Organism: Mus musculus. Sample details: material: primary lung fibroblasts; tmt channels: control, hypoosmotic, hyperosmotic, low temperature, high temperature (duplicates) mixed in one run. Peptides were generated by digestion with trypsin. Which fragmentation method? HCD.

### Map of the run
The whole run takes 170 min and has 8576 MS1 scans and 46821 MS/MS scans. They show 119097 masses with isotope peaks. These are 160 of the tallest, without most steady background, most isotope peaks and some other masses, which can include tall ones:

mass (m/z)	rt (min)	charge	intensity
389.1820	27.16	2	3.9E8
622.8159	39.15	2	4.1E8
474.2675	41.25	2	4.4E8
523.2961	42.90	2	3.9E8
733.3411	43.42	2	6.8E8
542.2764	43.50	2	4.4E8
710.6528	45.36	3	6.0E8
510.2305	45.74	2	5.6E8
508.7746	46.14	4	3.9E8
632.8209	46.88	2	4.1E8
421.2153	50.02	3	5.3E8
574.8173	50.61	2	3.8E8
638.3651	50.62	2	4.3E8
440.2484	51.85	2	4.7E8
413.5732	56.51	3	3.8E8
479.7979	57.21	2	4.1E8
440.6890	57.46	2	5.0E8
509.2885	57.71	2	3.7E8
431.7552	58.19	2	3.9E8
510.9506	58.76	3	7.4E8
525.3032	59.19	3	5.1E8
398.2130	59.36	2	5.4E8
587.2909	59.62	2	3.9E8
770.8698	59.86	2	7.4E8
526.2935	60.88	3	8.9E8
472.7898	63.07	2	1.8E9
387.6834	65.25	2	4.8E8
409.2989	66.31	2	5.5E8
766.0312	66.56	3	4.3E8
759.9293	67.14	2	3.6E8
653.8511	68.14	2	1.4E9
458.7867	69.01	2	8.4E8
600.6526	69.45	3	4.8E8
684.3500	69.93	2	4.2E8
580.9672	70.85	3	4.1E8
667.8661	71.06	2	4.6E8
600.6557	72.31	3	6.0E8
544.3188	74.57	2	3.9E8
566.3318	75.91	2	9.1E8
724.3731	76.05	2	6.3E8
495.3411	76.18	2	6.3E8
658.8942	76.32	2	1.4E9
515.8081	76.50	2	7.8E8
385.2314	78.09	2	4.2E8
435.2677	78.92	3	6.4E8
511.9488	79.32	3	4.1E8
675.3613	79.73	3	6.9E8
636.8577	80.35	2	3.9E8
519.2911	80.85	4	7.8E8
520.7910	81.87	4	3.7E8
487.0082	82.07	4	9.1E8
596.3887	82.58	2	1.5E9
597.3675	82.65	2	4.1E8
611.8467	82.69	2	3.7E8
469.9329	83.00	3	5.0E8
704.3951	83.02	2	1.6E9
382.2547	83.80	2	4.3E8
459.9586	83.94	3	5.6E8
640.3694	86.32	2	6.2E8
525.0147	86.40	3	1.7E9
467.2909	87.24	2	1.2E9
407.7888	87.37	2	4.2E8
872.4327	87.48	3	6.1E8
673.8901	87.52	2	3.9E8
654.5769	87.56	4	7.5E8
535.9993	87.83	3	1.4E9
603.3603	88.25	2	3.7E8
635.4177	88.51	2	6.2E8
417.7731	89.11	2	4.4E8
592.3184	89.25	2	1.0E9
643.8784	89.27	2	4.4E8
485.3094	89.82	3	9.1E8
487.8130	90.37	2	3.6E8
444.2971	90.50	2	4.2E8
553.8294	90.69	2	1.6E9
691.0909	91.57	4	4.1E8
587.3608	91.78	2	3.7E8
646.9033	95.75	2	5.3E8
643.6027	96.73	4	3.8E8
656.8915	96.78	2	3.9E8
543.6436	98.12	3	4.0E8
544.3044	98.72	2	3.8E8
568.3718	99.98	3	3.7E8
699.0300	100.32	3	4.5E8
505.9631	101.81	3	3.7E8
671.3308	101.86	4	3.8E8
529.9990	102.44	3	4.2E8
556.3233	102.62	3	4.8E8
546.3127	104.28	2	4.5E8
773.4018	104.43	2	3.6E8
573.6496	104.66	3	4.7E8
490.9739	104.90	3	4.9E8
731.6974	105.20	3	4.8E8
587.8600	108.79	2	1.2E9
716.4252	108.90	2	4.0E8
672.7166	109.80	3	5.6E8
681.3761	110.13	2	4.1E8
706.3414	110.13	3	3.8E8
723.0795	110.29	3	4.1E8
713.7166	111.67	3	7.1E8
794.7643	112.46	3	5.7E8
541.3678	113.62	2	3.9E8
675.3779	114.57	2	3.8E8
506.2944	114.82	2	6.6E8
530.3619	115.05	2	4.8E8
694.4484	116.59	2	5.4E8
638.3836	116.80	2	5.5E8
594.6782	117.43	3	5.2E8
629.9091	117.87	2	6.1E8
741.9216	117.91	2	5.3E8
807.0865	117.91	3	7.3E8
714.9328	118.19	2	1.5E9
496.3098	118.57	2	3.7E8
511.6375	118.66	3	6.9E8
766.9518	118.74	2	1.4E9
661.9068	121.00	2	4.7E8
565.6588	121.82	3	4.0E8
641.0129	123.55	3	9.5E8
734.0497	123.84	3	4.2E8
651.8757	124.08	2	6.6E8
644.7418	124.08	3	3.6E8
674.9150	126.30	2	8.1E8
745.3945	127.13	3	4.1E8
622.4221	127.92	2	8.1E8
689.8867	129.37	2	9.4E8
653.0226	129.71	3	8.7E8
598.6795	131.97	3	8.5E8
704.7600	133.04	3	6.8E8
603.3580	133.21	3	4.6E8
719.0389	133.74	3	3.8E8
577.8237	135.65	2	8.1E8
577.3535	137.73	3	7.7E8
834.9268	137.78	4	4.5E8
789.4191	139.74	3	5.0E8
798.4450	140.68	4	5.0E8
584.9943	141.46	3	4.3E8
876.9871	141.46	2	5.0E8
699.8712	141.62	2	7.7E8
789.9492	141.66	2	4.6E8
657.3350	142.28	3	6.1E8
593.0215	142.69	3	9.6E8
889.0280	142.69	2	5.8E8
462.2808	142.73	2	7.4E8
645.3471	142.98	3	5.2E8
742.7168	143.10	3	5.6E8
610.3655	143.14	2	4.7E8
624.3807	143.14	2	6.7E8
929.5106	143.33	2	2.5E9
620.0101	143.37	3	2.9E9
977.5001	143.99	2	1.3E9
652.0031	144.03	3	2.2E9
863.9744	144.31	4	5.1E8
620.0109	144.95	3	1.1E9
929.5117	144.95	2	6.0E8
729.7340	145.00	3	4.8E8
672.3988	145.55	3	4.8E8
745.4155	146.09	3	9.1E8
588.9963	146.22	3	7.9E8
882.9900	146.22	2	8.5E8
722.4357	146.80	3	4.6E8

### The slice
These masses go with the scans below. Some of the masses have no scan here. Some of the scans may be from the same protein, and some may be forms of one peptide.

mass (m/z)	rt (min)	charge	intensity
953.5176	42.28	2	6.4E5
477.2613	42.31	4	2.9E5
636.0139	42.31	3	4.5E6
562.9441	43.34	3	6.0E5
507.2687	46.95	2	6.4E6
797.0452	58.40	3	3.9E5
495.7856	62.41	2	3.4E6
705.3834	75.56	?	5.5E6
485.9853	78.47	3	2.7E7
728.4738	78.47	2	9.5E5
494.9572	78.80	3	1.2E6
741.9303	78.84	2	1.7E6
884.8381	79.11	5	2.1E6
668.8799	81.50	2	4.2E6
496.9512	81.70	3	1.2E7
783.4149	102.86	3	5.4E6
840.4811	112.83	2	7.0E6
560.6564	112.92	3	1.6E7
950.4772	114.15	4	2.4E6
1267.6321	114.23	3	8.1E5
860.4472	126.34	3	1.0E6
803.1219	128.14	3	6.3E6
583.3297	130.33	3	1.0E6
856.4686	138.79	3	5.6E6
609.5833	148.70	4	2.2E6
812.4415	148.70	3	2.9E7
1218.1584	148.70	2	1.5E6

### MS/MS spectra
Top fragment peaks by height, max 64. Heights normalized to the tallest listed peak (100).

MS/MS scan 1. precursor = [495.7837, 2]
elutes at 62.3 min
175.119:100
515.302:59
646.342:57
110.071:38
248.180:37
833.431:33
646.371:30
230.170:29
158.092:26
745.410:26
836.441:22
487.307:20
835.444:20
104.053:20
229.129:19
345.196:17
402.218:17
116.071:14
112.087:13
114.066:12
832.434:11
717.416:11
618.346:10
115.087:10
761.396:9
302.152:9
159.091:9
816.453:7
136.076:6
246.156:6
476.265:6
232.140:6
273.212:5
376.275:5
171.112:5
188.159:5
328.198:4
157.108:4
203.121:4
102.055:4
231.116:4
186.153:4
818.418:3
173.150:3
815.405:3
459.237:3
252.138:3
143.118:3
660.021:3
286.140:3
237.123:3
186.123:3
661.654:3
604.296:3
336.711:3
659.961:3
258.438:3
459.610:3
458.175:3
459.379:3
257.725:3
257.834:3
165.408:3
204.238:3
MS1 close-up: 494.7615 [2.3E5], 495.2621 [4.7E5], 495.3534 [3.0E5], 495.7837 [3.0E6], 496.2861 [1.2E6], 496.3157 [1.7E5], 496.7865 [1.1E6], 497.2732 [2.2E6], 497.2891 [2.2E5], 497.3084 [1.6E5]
Best hit: [+229.1629]-DGIMVAR (confidence 0.98)
Ion assignments: 175.12 -> y1 +R; 246.16 -> y2 +A; 476.27 -> y4 +MV; 646.37 -> y6 +GI; 345.20 -> b1 +[+229.1629]-D; 402.22 -> b2 +G; 515.30 -> b3 +I; 646.34 -> b4 +M; 745.41 -> b5 +V; 816.45 -> b6 +A; 157.11 -> y1-H2O; 158.09 -> y1-NH3; 229.13 -> y2-NH3; 328.20 -> y3-NH3; 459.24 -> y4-NH3; 487.31 -> a3; 618.35 -> a4; 717.42 -> a5; 143.12 -> int GI-CO; 171.11 -> int GI; 203.12 -> int MV-CO; 231.12 -> int MV; 302.15 -> int GIM; 104.05 -> M immonium; 112.09 -> R-NH3 immonium; 230.17 -> whole tag

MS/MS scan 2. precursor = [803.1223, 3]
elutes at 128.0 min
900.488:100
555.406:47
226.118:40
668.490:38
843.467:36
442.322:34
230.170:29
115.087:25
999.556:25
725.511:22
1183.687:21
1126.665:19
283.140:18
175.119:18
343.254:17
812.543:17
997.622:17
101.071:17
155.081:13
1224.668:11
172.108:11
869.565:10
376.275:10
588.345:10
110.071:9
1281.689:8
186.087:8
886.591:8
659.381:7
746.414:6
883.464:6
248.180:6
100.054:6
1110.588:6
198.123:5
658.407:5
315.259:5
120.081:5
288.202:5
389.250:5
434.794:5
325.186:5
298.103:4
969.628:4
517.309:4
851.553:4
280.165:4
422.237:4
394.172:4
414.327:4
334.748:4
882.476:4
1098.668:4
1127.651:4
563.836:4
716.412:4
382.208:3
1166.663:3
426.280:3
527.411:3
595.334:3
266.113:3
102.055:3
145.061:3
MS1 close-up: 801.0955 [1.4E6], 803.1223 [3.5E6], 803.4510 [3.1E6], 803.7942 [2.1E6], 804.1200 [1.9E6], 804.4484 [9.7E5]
Best hit: [+229.1629]-LVILGSGQEGPQVGPSAAQTLR (confidence 0.99)
Ion assignments: 175.12 -> y1 +R; 288.20 -> y2 +L; 389.25 -> y3 +T; 517.31 -> y4 +Q; 588.35 -> y5 +A; 659.38 -> y6 +A; 746.41 -> y7 +S; 843.47 -> y8 +P; 422.24 -> y8++; 900.49 -> y9 +G; 999.56 -> y10 +V; 1224.67 -> y12 +PQ; 1281.69 -> y13 +G; 343.25 -> b1 +[+229.1629]-L; 442.32 -> b2 +V; 555.41 -> b3 +I; 668.49 -> b4 +L; 725.51 -> b5 +G; 812.54 -> b6 +S; 869.57 -> b7 +G; 997.62 -> b8 +Q; 1126.67 -> b9 +E; 1183.69 -> b10 +G; 882.48 -> y9-H2O; 883.46 -> y9-NH3; 1110.59 -> y11-NH3; 851.55 -> b7-H2O; 1166.66 -> b10-NH3; 315.26 -> a1; 414.33 -> a2; 527.41 -> a3; 969.63 -> a8; 1098.67 -> a9; 145.06 -> int GS; 155.08 -> int GP; 186.09 -> int GQ; 198.12 -> int PQ-CO; 226.12 -> int PQ; 283.14 -> int GPQ; 325.19 -> int PQV; 382.21 -> int GPQV; 101.07 -> Q immonium; 102.06 -> E immonium; 230.17 -> whole tag

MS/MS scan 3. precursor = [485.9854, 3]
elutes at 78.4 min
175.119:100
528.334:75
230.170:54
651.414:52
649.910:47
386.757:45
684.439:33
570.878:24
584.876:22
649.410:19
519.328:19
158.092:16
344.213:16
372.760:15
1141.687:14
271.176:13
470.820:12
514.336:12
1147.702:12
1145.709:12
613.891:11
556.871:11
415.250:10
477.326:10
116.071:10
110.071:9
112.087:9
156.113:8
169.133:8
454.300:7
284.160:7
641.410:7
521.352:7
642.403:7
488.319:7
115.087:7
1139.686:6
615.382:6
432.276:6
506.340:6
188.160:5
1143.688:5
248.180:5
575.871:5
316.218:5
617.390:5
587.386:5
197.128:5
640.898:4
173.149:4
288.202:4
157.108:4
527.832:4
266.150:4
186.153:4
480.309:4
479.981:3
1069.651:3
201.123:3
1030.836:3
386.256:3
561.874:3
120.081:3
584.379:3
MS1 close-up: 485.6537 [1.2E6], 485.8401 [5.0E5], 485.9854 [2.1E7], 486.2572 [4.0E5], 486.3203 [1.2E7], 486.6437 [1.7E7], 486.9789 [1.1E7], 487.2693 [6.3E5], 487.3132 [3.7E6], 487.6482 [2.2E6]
Best hit: [+229.1629]-NAK[+229.1629]PVSILR (confidence 0.99)
Ion assignments: 175.12 -> y1 +R; 288.20 -> y2 +L; 488.32 -> y4 +SI; 587.39 -> y5 +V; 684.44 -> y6 +P; 521.35 -> y7++ +K[+229.1629]; 556.87 -> y8++ +A; 344.21 -> b1 +[+229.1629]-N; 415.25 -> b2 +A; 386.76 -> b3++ +K[+229.1629]; 528.33 -> b6++ +PVS; 584.88 -> b7++ +I; 157.11 -> y1-H2O; 158.09 -> y1-NH3; 271.18 -> y2-NH3; 519.33 -> b6-H2O++; 575.87 -> b7-H2O++; 316.22 -> a1; 479.98 -> prec-H2O+++; 480.31 -> prec-NH3+++; 169.13 -> int PV-CO; 197.13 -> int PV; 201.12 -> int SI; 266.15 -> int PVS-H2O; 284.16 -> int PVS; 112.09 -> R-NH3 immonium; 230.17 -> whole tag

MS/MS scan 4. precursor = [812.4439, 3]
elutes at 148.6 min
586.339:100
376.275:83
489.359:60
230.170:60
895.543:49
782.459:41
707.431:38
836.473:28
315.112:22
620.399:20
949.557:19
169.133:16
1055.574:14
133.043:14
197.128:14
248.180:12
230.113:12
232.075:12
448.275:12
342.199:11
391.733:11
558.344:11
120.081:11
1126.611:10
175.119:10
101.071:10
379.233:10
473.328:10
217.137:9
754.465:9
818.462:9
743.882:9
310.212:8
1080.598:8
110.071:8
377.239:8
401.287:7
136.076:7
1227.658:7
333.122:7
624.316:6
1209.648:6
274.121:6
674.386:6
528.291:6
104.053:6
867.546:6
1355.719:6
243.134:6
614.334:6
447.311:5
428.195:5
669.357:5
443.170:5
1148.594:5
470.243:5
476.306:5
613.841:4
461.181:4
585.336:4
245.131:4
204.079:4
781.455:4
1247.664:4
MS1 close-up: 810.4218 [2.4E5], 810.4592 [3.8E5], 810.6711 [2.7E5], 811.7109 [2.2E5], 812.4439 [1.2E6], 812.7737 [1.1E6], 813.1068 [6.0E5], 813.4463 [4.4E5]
Best hit: [+229.1629]-AGK[+100.0160]PVIC[+57.0215]ATQMLESMIK[+229.1629] (confidence 0.90)
Ion assignments: 376.28 -> y1 +K[+229.1629]; 489.36 -> y2 +I; 620.40 -> y3 +M; 707.43 -> y4 +S; 836.47 -> y5 +E; 949.56 -> y6 +L; 1080.60 -> y7 +M; 586.34 -> b3 +[+229.1629]-AGK[+100.0160]; 342.20 -> b4++ +P; 782.46 -> b5 +V; 391.73 -> b5++; 895.54 -> b6 +I; 448.28 -> b6++; 1055.57 -> b7 +C[+57.0215]; 528.29 -> b7++; 1126.61 -> b8 +A; 1227.66 -> b9 +T; 614.33 -> b9++; 1355.72 -> b10 +Q; 743.88 -> b11++ +M; 818.46 -> y5-H2O; 1209.65 -> b9-H2O; 669.36 -> b10-H2O++; 558.34 -> a3; 754.47 -> a5; 867.55 -> a6; 169.13 -> int PV-CO; 197.13 -> int PV; 204.08 -> int C[+57.0215]A-CO; 217.14 -> int ML-CO; 230.11 -> int TQ; 232.08 -> int C[+57.0215]A; 243.13 -> int LE; 245.13 -> int ML; 274.12 -> int IC[+57.0215]; 310.21 -> int PVI; 315.11 -> int C[+57.0215]AT-H2O; 333.12 -> int C[+57.0215]AT; 461.18 -> int C[+57.0215]ATQ; 470.24 -> int PVIC[+57.0215]; 101.07 -> Q immonium; 104.05 -> M immonium; 133.04 -> C(cam) immonium; 230.17 -> whole tag

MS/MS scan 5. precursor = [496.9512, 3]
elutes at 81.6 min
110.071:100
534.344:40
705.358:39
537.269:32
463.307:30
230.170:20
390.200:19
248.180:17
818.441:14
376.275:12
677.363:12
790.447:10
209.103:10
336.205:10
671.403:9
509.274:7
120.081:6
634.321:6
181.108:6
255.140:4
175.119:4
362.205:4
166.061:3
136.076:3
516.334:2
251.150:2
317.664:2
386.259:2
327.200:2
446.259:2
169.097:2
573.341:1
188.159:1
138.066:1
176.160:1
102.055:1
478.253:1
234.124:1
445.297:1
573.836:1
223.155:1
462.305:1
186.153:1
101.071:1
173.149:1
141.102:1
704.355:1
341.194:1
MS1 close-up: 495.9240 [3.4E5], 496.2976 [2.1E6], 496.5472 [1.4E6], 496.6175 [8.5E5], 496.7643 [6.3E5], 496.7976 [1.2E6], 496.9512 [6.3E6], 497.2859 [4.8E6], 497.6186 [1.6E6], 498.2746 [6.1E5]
Best hit: [+229.1629]-C[+57.0215]FPAIHASK[+229.1629] (confidence 0.99)
Ion assignments: 376.28 -> y1 +K[+229.1629]; 463.31 -> y2 +S; 534.34 -> y3 +A; 671.40 -> y4 +H; 336.21 -> y4++; 390.20 -> b1 +[+229.1629]-C[+57.0215]; 537.27 -> b2 +F; 634.32 -> b3 +P; 705.36 -> b4 +A; 818.44 -> b5 +I; 478.25 -> b6++ +H; 445.30 -> y2-H2O; 223.16 -> y2-H2O++; 516.33 -> y3-H2O; 327.20 -> y4-H2O++; 362.21 -> a1; 509.27 -> a2; 677.36 -> a4; 790.45 -> a5; 141.10 -> int PA-CO; 169.10 -> int PA; 181.11 -> int HA-CO; 209.10 -> int HA; 251.15 -> int IH; 110.07 -> H immonium; 120.08 -> F immonium; 230.17 -> whole tag

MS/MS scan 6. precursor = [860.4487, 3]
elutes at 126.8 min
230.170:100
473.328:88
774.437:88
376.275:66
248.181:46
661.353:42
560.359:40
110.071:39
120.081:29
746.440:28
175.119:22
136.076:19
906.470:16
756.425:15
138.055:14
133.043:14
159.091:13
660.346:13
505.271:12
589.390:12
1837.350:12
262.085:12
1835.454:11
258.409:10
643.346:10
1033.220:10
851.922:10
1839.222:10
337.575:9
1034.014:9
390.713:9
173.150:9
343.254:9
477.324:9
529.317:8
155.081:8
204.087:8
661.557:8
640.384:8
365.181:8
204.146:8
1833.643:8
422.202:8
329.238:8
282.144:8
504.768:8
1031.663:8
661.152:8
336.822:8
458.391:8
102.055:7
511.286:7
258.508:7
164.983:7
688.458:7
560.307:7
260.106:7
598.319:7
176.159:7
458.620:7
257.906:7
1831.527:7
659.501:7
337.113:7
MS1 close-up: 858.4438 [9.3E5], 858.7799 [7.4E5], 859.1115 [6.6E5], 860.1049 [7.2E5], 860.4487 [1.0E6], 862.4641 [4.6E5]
Best hit: [+229.1629]-VC[+57.0215]ATLPPSTGVTC[+57.0215]VC[+57.0215]WSPK[+229.1629] picked at isotope +1 (confidence 0.99)
Ion assignments: 376.28 -> y1 +K[+229.1629]; 473.33 -> y2 +P; 560.36 -> y3 +S; 746.44 -> y4 +W; 906.47 -> y5 +C[+57.0215]; 329.24 -> b1 +[+229.1629]-V; 560.31 -> b3 +C[+57.0215]A; 661.35 -> b4 +T; 774.44 -> b5 +L; 643.35 -> b4-H2O; 756.43 -> b5-H2O; 282.14 -> int PPS; 133.04 -> C(cam) immonium; 159.09 -> W immonium; 230.17 -> whole tag

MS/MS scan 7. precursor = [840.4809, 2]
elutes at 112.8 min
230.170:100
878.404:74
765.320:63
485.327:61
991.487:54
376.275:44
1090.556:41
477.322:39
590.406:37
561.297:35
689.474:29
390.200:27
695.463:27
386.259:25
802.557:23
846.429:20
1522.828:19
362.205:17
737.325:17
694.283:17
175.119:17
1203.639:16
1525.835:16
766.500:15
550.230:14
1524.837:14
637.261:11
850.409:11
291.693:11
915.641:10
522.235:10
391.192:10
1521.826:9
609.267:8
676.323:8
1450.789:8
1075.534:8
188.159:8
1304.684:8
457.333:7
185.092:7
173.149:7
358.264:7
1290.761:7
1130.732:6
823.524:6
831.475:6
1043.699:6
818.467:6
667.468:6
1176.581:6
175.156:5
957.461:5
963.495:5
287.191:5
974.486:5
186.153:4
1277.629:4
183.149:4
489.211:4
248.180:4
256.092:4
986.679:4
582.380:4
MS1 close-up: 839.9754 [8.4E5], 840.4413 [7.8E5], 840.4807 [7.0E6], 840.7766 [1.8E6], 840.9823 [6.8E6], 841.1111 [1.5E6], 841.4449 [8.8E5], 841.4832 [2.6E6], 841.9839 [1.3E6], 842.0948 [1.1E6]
Best hit: [+229.1629]-C[+57.0215]C[+57.0215]SGAIIVLTK[+229.1629] (confidence 0.99)
Ion assignments: 376.28 -> y1 +K[+229.1629]; 477.32 -> y2 +T; 590.41 -> y3 +L; 689.47 -> y4 +V; 802.56 -> y5 +I; 915.64 -> y6 +I; 986.68 -> y7 +A; 1043.70 -> y8 +G; 1130.73 -> y9 +S; 1290.76 -> y10 +C[+57.0215]; 390.20 -> b1 +[+229.1629]-C[+57.0215]; 550.23 -> b2 +C[+57.0215]; 637.26 -> b3 +S; 694.28 -> b4 +G; 765.32 -> b5 +A; 878.40 -> b6 +I; 991.49 -> b7 +I; 1090.56 -> b8 +V; 1203.64 -> b9 +L; 1304.68 -> b10 +T; 358.26 -> y1-H2O; 485.33 -> y7-NH3++; 362.21 -> a1; 522.24 -> a2; 609.27 -> a3; 737.33 -> a5; 850.41 -> a6; 963.50 -> a7; 831.48 -> prec-H2O++; 230.17 -> whole tag

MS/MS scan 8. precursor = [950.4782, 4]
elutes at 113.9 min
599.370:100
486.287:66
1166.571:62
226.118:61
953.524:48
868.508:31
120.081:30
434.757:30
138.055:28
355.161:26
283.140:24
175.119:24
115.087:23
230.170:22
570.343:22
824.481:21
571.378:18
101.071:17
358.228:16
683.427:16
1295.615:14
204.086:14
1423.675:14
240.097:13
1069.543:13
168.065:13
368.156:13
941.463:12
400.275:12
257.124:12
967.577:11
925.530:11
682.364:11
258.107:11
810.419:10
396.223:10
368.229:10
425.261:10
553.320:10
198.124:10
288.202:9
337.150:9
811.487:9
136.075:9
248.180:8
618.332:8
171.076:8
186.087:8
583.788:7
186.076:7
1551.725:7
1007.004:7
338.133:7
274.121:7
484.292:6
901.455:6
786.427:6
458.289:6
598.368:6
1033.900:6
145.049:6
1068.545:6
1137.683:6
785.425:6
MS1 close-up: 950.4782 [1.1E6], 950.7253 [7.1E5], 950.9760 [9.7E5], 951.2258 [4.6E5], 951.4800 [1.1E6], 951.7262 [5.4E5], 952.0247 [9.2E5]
Best hit: [+229.1629]-QQLPQEPQGLLC[+57.0215]LEQQQQQEPQMQEQHLR (confidence 0.99)
Ion assignments: 175.12 -> y1 +R; 288.20 -> y2 +L; 425.26 -> y3 +H; 553.32 -> y4 +Q; 682.36 -> y5 +E; 810.42 -> y6 +Q; 941.46 -> y7 +M; 1166.57 -> y9 +PQ; 583.79 -> y9++; 1295.62 -> y10 +E; 1423.68 -> y11 +Q; 1551.73 -> y12 +Q; 358.23 -> b1 +[+229.1629]-Q; 486.29 -> b2 +Q; 599.37 -> b3 +L; 824.48 -> b5 +PQ; 953.52 -> b6 +E; 458.29 -> a2; 571.38 -> a3; 925.53 -> a6; 186.09 -> int QG; 198.12 -> int PQ-CO; 226.12 -> int PQ; 240.10 -> int QE-H2O; 257.12 -> int QQ; 258.11 -> int QE; 274.12 -> int LC[+57.0215]; 283.14 -> int PQG; 337.15 -> int PQE-H2O; 355.16 -> int PQE; 396.22 -> int PQGL; 101.07 -> Q immonium; 230.17 -> whole tag

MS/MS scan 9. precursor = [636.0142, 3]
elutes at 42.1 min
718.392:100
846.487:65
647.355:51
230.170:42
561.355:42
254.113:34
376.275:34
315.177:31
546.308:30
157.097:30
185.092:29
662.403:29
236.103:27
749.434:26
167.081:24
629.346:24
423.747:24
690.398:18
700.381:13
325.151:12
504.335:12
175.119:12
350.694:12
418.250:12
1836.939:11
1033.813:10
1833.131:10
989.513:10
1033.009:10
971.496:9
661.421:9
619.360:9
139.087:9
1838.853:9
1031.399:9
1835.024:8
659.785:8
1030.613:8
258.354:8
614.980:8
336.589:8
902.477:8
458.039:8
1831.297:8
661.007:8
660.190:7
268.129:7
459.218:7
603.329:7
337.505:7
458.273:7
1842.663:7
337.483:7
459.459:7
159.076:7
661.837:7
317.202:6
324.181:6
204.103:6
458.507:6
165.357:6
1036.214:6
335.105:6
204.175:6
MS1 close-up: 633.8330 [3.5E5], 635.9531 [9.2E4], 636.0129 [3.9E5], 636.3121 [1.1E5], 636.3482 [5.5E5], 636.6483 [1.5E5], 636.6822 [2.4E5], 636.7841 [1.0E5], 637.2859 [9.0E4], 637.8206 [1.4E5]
Best hit: [+229.1629]-STQTAPSSAPSTGQK[+229.1629] (confidence 0.99)
Ion assignments: 376.28 -> y1 +K[+229.1629]; 504.34 -> y2 +Q; 561.36 -> y3 +G; 662.40 -> y4 +T; 749.43 -> y5 +S; 846.49 -> y6 +P; 423.75 -> y6++; 317.20 -> b1 +[+229.1629]-S; 418.25 -> b2 +T; 546.31 -> b3 +Q; 647.36 -> b4 +T; 718.39 -> b5 +A; 902.48 -> b7 +PS; 989.51 -> b8 +S; 629.35 -> b4-H2O; 700.38 -> b5-H2O; 971.50 -> b8-H2O; 619.36 -> a4; 690.40 -> a5; 157.10 -> int PS-CO; 159.08 -> int SA; 167.08 -> int PS-H2O; 185.09 -> int PS; 230.17 -> whole tag

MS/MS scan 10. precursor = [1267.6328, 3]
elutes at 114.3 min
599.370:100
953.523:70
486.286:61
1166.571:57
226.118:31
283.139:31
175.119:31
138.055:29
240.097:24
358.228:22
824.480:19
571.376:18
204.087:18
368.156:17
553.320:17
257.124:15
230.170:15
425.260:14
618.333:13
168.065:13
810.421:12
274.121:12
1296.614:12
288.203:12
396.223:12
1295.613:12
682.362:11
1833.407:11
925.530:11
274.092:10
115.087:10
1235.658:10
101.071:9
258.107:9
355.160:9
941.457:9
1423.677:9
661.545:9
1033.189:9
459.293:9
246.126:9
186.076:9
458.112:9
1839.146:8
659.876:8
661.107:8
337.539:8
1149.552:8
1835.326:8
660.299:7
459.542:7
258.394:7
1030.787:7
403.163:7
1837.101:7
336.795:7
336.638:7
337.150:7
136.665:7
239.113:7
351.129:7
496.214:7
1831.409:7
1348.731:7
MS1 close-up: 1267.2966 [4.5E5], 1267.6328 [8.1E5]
Best hit: [+229.1629]-QQLPQEPQGLLC[+57.0215]LEQQQQQEPQMQEQHLR picked at isotope +2 (confidence 0.95)
Ion assignments: 175.12 -> y1 +R; 288.20 -> y2 +L; 425.26 -> y3 +H; 553.32 -> y4 +Q; 682.36 -> y5 +E; 810.42 -> y6 +Q; 941.46 -> y7 +M; 1166.57 -> y9 +PQ; 1295.61 -> y10 +E; 1423.68 -> y11 +Q; 358.23 -> b1 +[+229.1629]-Q; 486.29 -> b2 +Q; 599.37 -> b3 +L; 824.48 -> b5 +PQ; 953.52 -> b6 +E; 1235.66 -> b9 +PQG; 1348.73 -> b10 +L; 1149.55 -> y9-NH3; 571.38 -> a3; 925.53 -> a6; 226.12 -> int PQ; 240.10 -> int QE-H2O; 246.13 -> int LC[+57.0215]-CO; 257.12 -> int QQ; 258.11 -> int QE; 274.12 -> int LC[+57.0215]; 283.14 -> int PQG; 337.15 -> int PQE-H2O; 355.16 -> int PQE; 396.22 -> int PQGL; 403.16 -> int C[+57.0215]LE; 101.07 -> Q immonium; 230.17 -> whole tag; 1296.61 -> y10 iso1

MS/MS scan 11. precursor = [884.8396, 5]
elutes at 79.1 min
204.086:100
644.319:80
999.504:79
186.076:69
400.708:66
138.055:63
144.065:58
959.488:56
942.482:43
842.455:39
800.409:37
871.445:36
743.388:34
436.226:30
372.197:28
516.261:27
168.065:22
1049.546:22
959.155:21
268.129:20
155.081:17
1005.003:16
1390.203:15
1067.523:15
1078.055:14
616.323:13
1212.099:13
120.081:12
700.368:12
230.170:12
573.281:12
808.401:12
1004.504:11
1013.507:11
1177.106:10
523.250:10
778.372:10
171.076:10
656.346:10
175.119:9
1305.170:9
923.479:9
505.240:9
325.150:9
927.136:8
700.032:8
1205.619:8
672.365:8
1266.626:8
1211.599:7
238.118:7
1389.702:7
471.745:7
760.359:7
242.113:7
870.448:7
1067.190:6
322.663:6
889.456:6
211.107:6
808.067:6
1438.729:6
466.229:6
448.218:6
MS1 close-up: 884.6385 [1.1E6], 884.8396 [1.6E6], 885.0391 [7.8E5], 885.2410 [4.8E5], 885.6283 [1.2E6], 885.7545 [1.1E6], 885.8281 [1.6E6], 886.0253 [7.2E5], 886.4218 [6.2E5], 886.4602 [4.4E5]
Best hit: no reliable match

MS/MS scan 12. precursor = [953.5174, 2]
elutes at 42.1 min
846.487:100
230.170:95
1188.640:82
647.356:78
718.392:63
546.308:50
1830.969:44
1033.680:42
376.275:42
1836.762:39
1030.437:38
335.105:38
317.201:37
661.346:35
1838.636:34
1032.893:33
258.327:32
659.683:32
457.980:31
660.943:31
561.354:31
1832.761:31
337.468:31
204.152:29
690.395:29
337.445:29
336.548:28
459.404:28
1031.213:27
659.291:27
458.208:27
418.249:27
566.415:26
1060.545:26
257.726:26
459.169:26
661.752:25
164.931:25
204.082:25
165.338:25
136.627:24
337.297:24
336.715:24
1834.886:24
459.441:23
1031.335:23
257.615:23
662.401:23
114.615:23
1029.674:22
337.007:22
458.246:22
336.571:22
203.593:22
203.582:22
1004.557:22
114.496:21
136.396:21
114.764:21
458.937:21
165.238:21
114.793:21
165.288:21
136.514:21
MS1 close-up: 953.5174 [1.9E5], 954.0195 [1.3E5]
Same neutral mass as scan 9, in a different charge state and at about the same time. Shared peaks include scan 9's b2, b3, b4, b5, y1, y3, y4 and y6.
Best hit: [+229.1629]-STQTAPSSAPSTGQK[+229.1629] (confidence 0.99)
Ion assignments: 376.28 -> y1 +K[+229.1629]; 561.35 -> y3 +GQ; 662.40 -> y4 +T; 846.49 -> y6 +PS; 1004.56 -> y8 +SA; 1188.64 -> y10 +PS; 317.20 -> b1 +[+229.1629]-S; 418.25 -> b2 +T; 546.31 -> b3 +Q; 647.36 -> b4 +T; 718.39 -> b5 +A; 1060.55 -> b9; 690.40 -> a5; 230.17 -> whole tag

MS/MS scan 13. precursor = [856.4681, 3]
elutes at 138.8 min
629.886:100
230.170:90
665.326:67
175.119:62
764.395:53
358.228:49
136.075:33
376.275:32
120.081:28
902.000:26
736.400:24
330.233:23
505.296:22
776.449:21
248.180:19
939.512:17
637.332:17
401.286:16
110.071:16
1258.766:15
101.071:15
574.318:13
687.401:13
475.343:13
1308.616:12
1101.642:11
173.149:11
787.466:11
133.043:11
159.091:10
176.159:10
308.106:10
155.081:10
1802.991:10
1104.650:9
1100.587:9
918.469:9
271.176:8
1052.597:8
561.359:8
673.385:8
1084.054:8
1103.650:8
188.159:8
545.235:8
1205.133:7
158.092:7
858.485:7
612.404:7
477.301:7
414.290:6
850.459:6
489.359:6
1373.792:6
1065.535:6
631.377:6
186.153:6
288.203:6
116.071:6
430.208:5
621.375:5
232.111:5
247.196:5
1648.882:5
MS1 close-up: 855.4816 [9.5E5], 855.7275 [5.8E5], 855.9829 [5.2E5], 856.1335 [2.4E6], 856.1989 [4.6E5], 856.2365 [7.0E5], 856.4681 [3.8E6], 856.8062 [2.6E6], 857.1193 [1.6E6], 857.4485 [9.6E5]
Best hit: [+229.1629]-QFC[+57.0215]VPGFQN[+0.9840]NK[+229.1629]GVTEILR picked at isotope +1 (confidence 0.90)
Ion assignments: 175.12 -> y1 +R; 288.20 -> y2 +L; 401.29 -> y3 +I; 631.38 -> y5 +TE; 787.47 -> y7 +GV; 1258.77 -> y9 +NK[+229.1629]; 629.89 -> y9++; 1373.79 -> y10 +N[+0.9840]; 687.40 -> y10++; 1802.99 -> y14; 902.00 -> y14++; 358.23 -> b1 +[+229.1629]-Q; 505.30 -> b2 +F; 665.33 -> b3 +C[+57.0215]; 764.40 -> b4 +V; 918.47 -> b6 +PG; 1065.54 -> b7 +F; 1308.62 -> b9 +QN[+0.9840]; 158.09 -> y1-NH3; 271.18 -> y2-NH3; 621.38 -> y9-NH3++; 330.23 -> a1; 477.30 -> a2; 637.33 -> a3; 736.40 -> a4; 850.46 -> prec-NH3+++; 155.08 -> int PG; 308.11 -> int FC[+57.0215]; 430.21 -> int PGFQ; 545.24 -> int PGFQN[+0.9840]; 101.07 -> Q immonium; 120.08 -> F immonium; 133.04 -> C(cam) immonium; 230.17 -> whole tag

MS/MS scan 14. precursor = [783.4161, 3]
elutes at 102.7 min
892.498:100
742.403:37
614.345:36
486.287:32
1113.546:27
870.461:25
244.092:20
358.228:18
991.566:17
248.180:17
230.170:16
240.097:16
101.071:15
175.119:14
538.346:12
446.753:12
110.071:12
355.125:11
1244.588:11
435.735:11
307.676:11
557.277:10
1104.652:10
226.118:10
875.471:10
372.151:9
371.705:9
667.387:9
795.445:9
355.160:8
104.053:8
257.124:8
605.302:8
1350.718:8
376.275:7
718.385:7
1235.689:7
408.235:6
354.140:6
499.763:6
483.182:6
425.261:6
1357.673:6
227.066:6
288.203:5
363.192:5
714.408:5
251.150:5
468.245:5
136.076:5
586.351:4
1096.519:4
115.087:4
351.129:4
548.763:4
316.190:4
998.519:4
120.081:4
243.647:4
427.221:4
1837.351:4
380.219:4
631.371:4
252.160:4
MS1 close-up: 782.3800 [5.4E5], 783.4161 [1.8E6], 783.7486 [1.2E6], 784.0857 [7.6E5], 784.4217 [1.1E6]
Best hit: [+229.1629]-QQQQQQDMLVPQELHLR (confidence 0.99)
Ion assignments: 175.12 -> y1 +R; 288.20 -> y2 +L; 425.26 -> y3 +H; 538.35 -> y4 +L; 667.39 -> y5 +E; 795.45 -> y6 +Q; 892.50 -> y7 +P; 446.75 -> y7++; 991.57 -> y8 +V; 1104.65 -> y9 +L; 1235.69 -> y10 +M; 1350.72 -> y11 +D; 358.23 -> b1 +[+229.1629]-Q; 486.29 -> b2 +Q; 614.35 -> b3 +Q; 742.40 -> b4 +Q; 870.46 -> b5 +Q; 998.52 -> b6 +Q; 1113.55 -> b7 +D; 1244.59 -> b8 +M; 1357.67 -> b9 +L; 408.24 -> y3-NH3; 875.47 -> y7-NH3; 1096.52 -> b7-NH3; 586.35 -> a3; 714.41 -> a4; 226.12 -> int PQ; 244.09 -> int QD; 251.15 -> int LH; 257.12 -> int QQ; 355.16 -> int PQE; 372.15 -> int QQD; 468.25 -> int PQEL; 605.30 -> int PQELH; 718.39 -> int PQELHL; 101.07 -> Q immonium; 104.05 -> M immonium; 110.07 -> H immonium; 230.17 -> whole tag

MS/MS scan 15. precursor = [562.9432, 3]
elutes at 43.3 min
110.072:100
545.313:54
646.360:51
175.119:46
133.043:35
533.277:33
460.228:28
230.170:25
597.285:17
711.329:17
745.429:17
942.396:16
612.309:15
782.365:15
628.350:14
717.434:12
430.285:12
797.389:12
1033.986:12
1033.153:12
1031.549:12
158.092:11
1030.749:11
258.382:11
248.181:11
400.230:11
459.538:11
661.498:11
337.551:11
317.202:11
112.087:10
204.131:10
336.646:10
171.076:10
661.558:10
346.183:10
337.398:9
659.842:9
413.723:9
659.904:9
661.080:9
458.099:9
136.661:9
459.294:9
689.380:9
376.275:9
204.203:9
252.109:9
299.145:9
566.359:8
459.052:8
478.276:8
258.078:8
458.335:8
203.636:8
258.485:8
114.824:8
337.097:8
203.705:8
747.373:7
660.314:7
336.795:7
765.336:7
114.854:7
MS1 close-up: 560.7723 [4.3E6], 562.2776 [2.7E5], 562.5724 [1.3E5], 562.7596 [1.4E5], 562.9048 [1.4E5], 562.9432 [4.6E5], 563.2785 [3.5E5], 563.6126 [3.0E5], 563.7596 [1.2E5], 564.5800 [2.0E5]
Best hit: [+229.1629]-SLDTVC[+57.0215]ANHNNGR (confidence 0.99)
Ion assignments: 175.12 -> y1 +R; 346.18 -> y3 +NG; 460.23 -> y4 +N; 597.29 -> y5 +H; 299.15 -> y5++; 711.33 -> y6 +N; 782.37 -> y7 +A; 942.40 -> y8 +C[+57.0215]; 317.20 -> b1 +[+229.1629]-S; 430.29 -> b2 +L; 545.31 -> b3 +D; 646.36 -> b4 +T; 745.43 -> b5 +V; 158.09 -> y1-NH3; 765.34 -> y7-NH3; 628.35 -> b4-H2O; 717.43 -> a5; 252.11 -> int NH; 110.07 -> H immonium; 112.09 -> R-NH3 immonium; 133.04 -> C(cam) immonium; 230.17 -> whole tag

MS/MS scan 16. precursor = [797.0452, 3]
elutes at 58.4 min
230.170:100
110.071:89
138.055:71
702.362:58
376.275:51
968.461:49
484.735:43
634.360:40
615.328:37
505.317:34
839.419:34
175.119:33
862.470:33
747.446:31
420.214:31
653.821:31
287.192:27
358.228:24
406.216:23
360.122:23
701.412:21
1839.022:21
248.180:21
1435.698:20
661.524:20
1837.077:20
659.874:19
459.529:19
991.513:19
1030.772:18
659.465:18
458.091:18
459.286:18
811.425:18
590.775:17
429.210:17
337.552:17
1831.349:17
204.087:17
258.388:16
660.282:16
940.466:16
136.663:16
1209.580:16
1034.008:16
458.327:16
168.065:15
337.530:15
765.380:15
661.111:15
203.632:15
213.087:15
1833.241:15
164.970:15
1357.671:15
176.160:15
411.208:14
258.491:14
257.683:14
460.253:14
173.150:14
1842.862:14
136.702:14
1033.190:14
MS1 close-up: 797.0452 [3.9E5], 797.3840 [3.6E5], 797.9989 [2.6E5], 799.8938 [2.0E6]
Best hit: [+229.1629]-QQESHEPDM[+15.9949]AEDLEEK[+229.1629] (confidence 0.99)
Ion assignments: 376.28 -> y1 +K[+229.1629]; 505.32 -> y2 +E; 634.36 -> y3 +E; 747.45 -> y4 +L; 862.47 -> y5 +D; 991.51 -> y6 +E; 1209.58 -> y8 +M[+15.9949]A; 358.23 -> b1 +[+229.1629]-Q; 615.33 -> b3 +QE; 702.36 -> b4 +S; 839.42 -> b5 +H; 420.21 -> b5++; 968.46 -> b6 +E; 484.74 -> b6++; 590.78 -> b8++ +PD; 1357.67 -> y10-CH4SO; 411.21 -> b5-H2O++; 811.43 -> a5; 940.47 -> a6; 360.12 -> int PDM[+15.9949]; 110.07 -> H immonium; 230.17 -> whole tag

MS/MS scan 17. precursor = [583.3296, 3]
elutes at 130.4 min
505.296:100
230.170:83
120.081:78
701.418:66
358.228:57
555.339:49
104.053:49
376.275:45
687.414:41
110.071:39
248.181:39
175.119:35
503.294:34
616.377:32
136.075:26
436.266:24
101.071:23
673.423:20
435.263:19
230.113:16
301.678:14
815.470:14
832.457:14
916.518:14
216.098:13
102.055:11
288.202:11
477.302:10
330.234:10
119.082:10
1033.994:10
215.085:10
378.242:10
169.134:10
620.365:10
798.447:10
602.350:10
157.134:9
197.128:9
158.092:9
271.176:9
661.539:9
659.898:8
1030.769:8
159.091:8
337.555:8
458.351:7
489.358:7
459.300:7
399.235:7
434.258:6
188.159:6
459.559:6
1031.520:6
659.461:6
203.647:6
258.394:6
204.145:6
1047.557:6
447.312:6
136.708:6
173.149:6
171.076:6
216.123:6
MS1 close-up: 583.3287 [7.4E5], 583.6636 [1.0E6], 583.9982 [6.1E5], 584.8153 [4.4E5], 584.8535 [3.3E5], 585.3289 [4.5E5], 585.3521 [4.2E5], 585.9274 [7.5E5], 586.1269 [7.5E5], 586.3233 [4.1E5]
Best hit: [+229.1629]-QFPVMTQAISQIR (confidence 0.99)
Ion assignments: 175.12 -> y1 +R; 288.20 -> y2 +I; 503.29 -> y4 +SQ; 616.38 -> y5 +I; 687.41 -> y6 +A; 815.47 -> y7 +Q; 916.52 -> y8 +T; 1047.56 -> y9 +M; 358.23 -> b1 +[+229.1629]-Q; 505.30 -> b2 +F; 602.35 -> b3 +P; 701.42 -> b4 +V; 832.46 -> b5 +M; 158.09 -> y1-NH3; 271.18 -> y2-NH3; 399.24 -> y3-NH3; 798.45 -> y7-NH3; 330.23 -> a1; 477.30 -> a2; 673.42 -> a4; 169.13 -> int PV-CO; 197.13 -> int PV; 216.10 -> int SQ; 230.11 -> int TQ; 101.07 -> Q immonium; 104.05 -> M immonium; 120.08 -> F immonium; 230.17 -> whole tag

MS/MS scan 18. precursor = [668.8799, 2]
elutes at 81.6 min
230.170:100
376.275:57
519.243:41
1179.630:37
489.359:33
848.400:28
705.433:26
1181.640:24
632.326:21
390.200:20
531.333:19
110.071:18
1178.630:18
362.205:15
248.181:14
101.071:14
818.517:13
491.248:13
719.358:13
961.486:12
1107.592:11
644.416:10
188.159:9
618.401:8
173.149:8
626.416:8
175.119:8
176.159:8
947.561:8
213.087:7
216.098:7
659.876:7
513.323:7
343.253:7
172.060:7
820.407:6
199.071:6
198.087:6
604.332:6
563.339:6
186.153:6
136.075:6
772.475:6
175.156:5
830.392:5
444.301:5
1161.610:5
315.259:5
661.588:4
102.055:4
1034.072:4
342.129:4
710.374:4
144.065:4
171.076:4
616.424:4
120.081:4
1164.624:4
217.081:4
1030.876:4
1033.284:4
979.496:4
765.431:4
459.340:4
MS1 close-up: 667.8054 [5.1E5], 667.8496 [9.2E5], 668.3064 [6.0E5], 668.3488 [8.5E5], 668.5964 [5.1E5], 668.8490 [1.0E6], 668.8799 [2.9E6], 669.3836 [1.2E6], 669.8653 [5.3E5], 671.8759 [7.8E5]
Best hit: [+229.1629]-C[+57.0215]EISELK[+229.1629] (confidence 0.99)
Ion assignments: 376.28 -> y1 +K[+229.1629]; 489.36 -> y2 +L; 618.40 -> y3 +E; 705.43 -> y4 +S; 818.52 -> y5 +I; 947.56 -> y6 +E; 390.20 -> b1 +[+229.1629]-C[+57.0215]; 519.24 -> b2 +E; 632.33 -> b3 +I; 719.36 -> b4 +S; 848.40 -> b5 +E; 961.49 -> b6 +L; 830.39 -> b5-H2O; 362.21 -> a1; 491.25 -> a2; 604.33 -> a3; 820.41 -> a5; 659.88 -> prec-H2O++; 199.07 -> int SE-H2O; 217.08 -> int SE; 102.06 -> E immonium; 230.17 -> whole tag

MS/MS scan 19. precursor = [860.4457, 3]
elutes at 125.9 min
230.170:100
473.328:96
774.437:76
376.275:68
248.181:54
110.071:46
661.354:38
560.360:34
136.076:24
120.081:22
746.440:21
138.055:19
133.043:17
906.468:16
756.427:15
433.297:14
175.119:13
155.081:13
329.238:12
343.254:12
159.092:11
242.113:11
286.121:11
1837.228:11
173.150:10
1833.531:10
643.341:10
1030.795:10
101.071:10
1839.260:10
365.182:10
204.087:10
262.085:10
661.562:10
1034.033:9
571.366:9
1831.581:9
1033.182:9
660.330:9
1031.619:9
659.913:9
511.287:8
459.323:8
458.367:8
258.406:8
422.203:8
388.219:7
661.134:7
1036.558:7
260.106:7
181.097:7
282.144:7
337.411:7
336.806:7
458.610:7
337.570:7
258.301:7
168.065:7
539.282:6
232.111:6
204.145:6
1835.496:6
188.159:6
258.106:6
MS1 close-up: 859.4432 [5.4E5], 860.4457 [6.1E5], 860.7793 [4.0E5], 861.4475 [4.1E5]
Best hit: [+229.1629]-VC[+57.0215]ATLPPSTGVTC[+57.0215]VC[+57.0215]WSPK[+229.1629] picked at isotope +1 (confidence 0.90)
Ion assignments: 376.28 -> y1 +K[+229.1629]; 473.33 -> y2 +P; 560.36 -> y3 +S; 746.44 -> y4 +W; 906.47 -> y5 +C[+57.0215]; 329.24 -> b1 +[+229.1629]-V; 661.35 -> b4 +C[+57.0215]AT; 774.44 -> b5 +L; 643.34 -> b4-H2O; 756.43 -> b5-H2O; 282.14 -> int PPS; 539.28 -> int PPSTGV; 133.04 -> C(cam) immonium; 159.09 -> W immonium; 230.17 -> whole tag

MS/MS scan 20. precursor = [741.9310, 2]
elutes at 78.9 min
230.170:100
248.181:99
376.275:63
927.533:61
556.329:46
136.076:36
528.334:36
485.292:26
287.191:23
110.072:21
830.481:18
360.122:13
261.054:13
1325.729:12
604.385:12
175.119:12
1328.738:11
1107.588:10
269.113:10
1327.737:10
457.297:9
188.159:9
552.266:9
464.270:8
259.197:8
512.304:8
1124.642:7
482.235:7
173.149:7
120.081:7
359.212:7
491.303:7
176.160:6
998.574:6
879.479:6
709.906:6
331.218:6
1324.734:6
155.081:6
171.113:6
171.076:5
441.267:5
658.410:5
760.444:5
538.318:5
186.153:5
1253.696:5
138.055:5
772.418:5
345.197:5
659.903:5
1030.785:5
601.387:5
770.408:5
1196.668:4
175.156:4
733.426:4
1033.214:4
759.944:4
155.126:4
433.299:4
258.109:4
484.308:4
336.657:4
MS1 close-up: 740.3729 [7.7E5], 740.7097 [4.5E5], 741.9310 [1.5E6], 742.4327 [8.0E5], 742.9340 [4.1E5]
Best hit: [+229.1629]-GPTAPPELDK[+229.1629] (confidence 0.99)
Ion assignments: 376.28 -> y1 +K[+229.1629]; 491.30 -> y2 +D; 604.39 -> y3 +L; 733.43 -> y4 +E; 830.48 -> y5 +P; 927.53 -> y6 +P; 464.27 -> y6++; 998.57 -> y7 +A; 1196.67 -> y9 +PT; 287.19 -> b1 +[+229.1629]-G; 485.29 -> b3 +PT; 556.33 -> b4 +A; 879.48 -> b7 +PPE; 1107.59 -> b9 +LD; 538.32 -> b4-H2O; 259.20 -> a1; 457.30 -> a3; 528.33 -> a4; 552.27 -> int PPELD; 230.17 -> whole tag

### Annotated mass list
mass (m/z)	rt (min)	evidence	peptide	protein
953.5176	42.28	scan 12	[+229.1629]-STQTAPSSAPSTGQK[+229.1629]	Nup214
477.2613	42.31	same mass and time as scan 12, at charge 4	[+229.1629]-STQTAPSSAPSTGQK[+229.1629]	Nup214
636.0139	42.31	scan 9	[+229.1629]-STQTAPSSAPSTGQK[+229.1629]	Nup214
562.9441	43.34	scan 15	[+229.1629]-SLDTVC[+57.0215]ANHNNGR	Dcaf5
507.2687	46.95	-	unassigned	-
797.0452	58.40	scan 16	[+229.1629]-QQESHEPDM[+15.9949]AEDLEEK[+229.1629]	Ivl
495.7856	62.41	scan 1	[+229.1629]-DGIMVAR	Pkm
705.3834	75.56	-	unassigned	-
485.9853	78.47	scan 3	[+229.1629]-NAK[+229.1629]PVSILR	Stk3
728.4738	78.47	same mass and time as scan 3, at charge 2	[+229.1629]-NAK[+229.1629]PVSILR	Stk3
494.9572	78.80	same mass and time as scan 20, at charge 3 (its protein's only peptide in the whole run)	[+229.1629]-GPTAPPELDK[+229.1629]	Spry4 (rests on one peptide)
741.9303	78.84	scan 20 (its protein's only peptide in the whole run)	[+229.1629]-GPTAPPELDK[+229.1629]	Spry4 (rests on one peptide)
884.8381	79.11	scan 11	unassigned	-
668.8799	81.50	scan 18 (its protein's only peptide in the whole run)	[+229.1629]-C[+57.0215]EISELK[+229.1629]	Ahsa2 (rests on one peptide)
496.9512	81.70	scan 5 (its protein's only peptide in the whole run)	[+229.1629]-C[+57.0215]FPAIHASK[+229.1629]	Slc44a2 (rests on one peptide)
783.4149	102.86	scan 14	[+229.1629]-QQQQQQDMLVPQELHLR	Ivl
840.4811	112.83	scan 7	[+229.1629]-C[+57.0215]C[+57.0215]SGAIIVLTK[+229.1629]	Pkm
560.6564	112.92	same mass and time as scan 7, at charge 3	[+229.1629]-C[+57.0215]C[+57.0215]SGAIIVLTK[+229.1629]	Pkm
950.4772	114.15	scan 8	[+229.1629]-QQLPQEPQGLLC[+57.0215]LEQQQQQEPQMQEQHLR	Ivl
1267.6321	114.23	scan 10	[+229.1629]-QQLPQEPQGLLC[+57.0215]LEQQQQQEPQMQEQHLR picked at isotope +2	Ivl
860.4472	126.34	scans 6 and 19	[+229.1629]-VC[+57.0215]ATLPPSTGVTC[+57.0215]VC[+57.0215]WSPK[+229.1629] picked at isotope +1	Nup214
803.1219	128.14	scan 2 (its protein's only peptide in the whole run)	[+229.1629]-LVILGSGQEGPQVGPSAAQTLR	Adamts4 (rests on one peptide)
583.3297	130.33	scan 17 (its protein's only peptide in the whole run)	[+229.1629]-QFPVMTQAISQIR	Acad10 (rests on one peptide)
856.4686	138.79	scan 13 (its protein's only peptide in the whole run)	[+229.1629]-QFC[+57.0215]VPGFQN[+0.9840]NK[+229.1629]GVTEILR picked at isotope +1	Slc44a2 (rests on one peptide)
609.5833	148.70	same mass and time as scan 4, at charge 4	[+229.1629]-AGK[+100.0160]PVIC[+57.0215]ATQMLESMIK[+229.1629]	Pkm
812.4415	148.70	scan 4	[+229.1629]-AGK[+100.0160]PVIC[+57.0215]ATQMLESMIK[+229.1629]	Pkm
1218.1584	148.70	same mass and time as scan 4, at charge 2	[+229.1629]-AGK[+100.0160]PVIC[+57.0215]ATQMLESMIK[+229.1629]	Pkm

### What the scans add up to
- Scans 1, 4 and 7: 3 peptides of Pyruvate kinase PKM (Pkm, P52480). These scans cover residues 288-294, 320-336 and 423-433 of its 531 residues.
- Scans 5 and 13: 2 peptides of Choline transporter-like protein 2 (Slc44a2, Q8BY89). These scans cover residues 137-154 and 172-180 of its 706 residues.
- Scans 6, 9, 12 and 19: 2 peptides of Nuclear pore complex protein Nup214 (Nup214, Q80U93). These scans cover residues 185-203 and 645-659 of its 2085 residues.
- Scans 8, 10, 14 and 16: 3 peptides of Involucrin (Ivl, P48997). These scans cover residues 105-133, 165-181 and 366-381 of its 467 residues.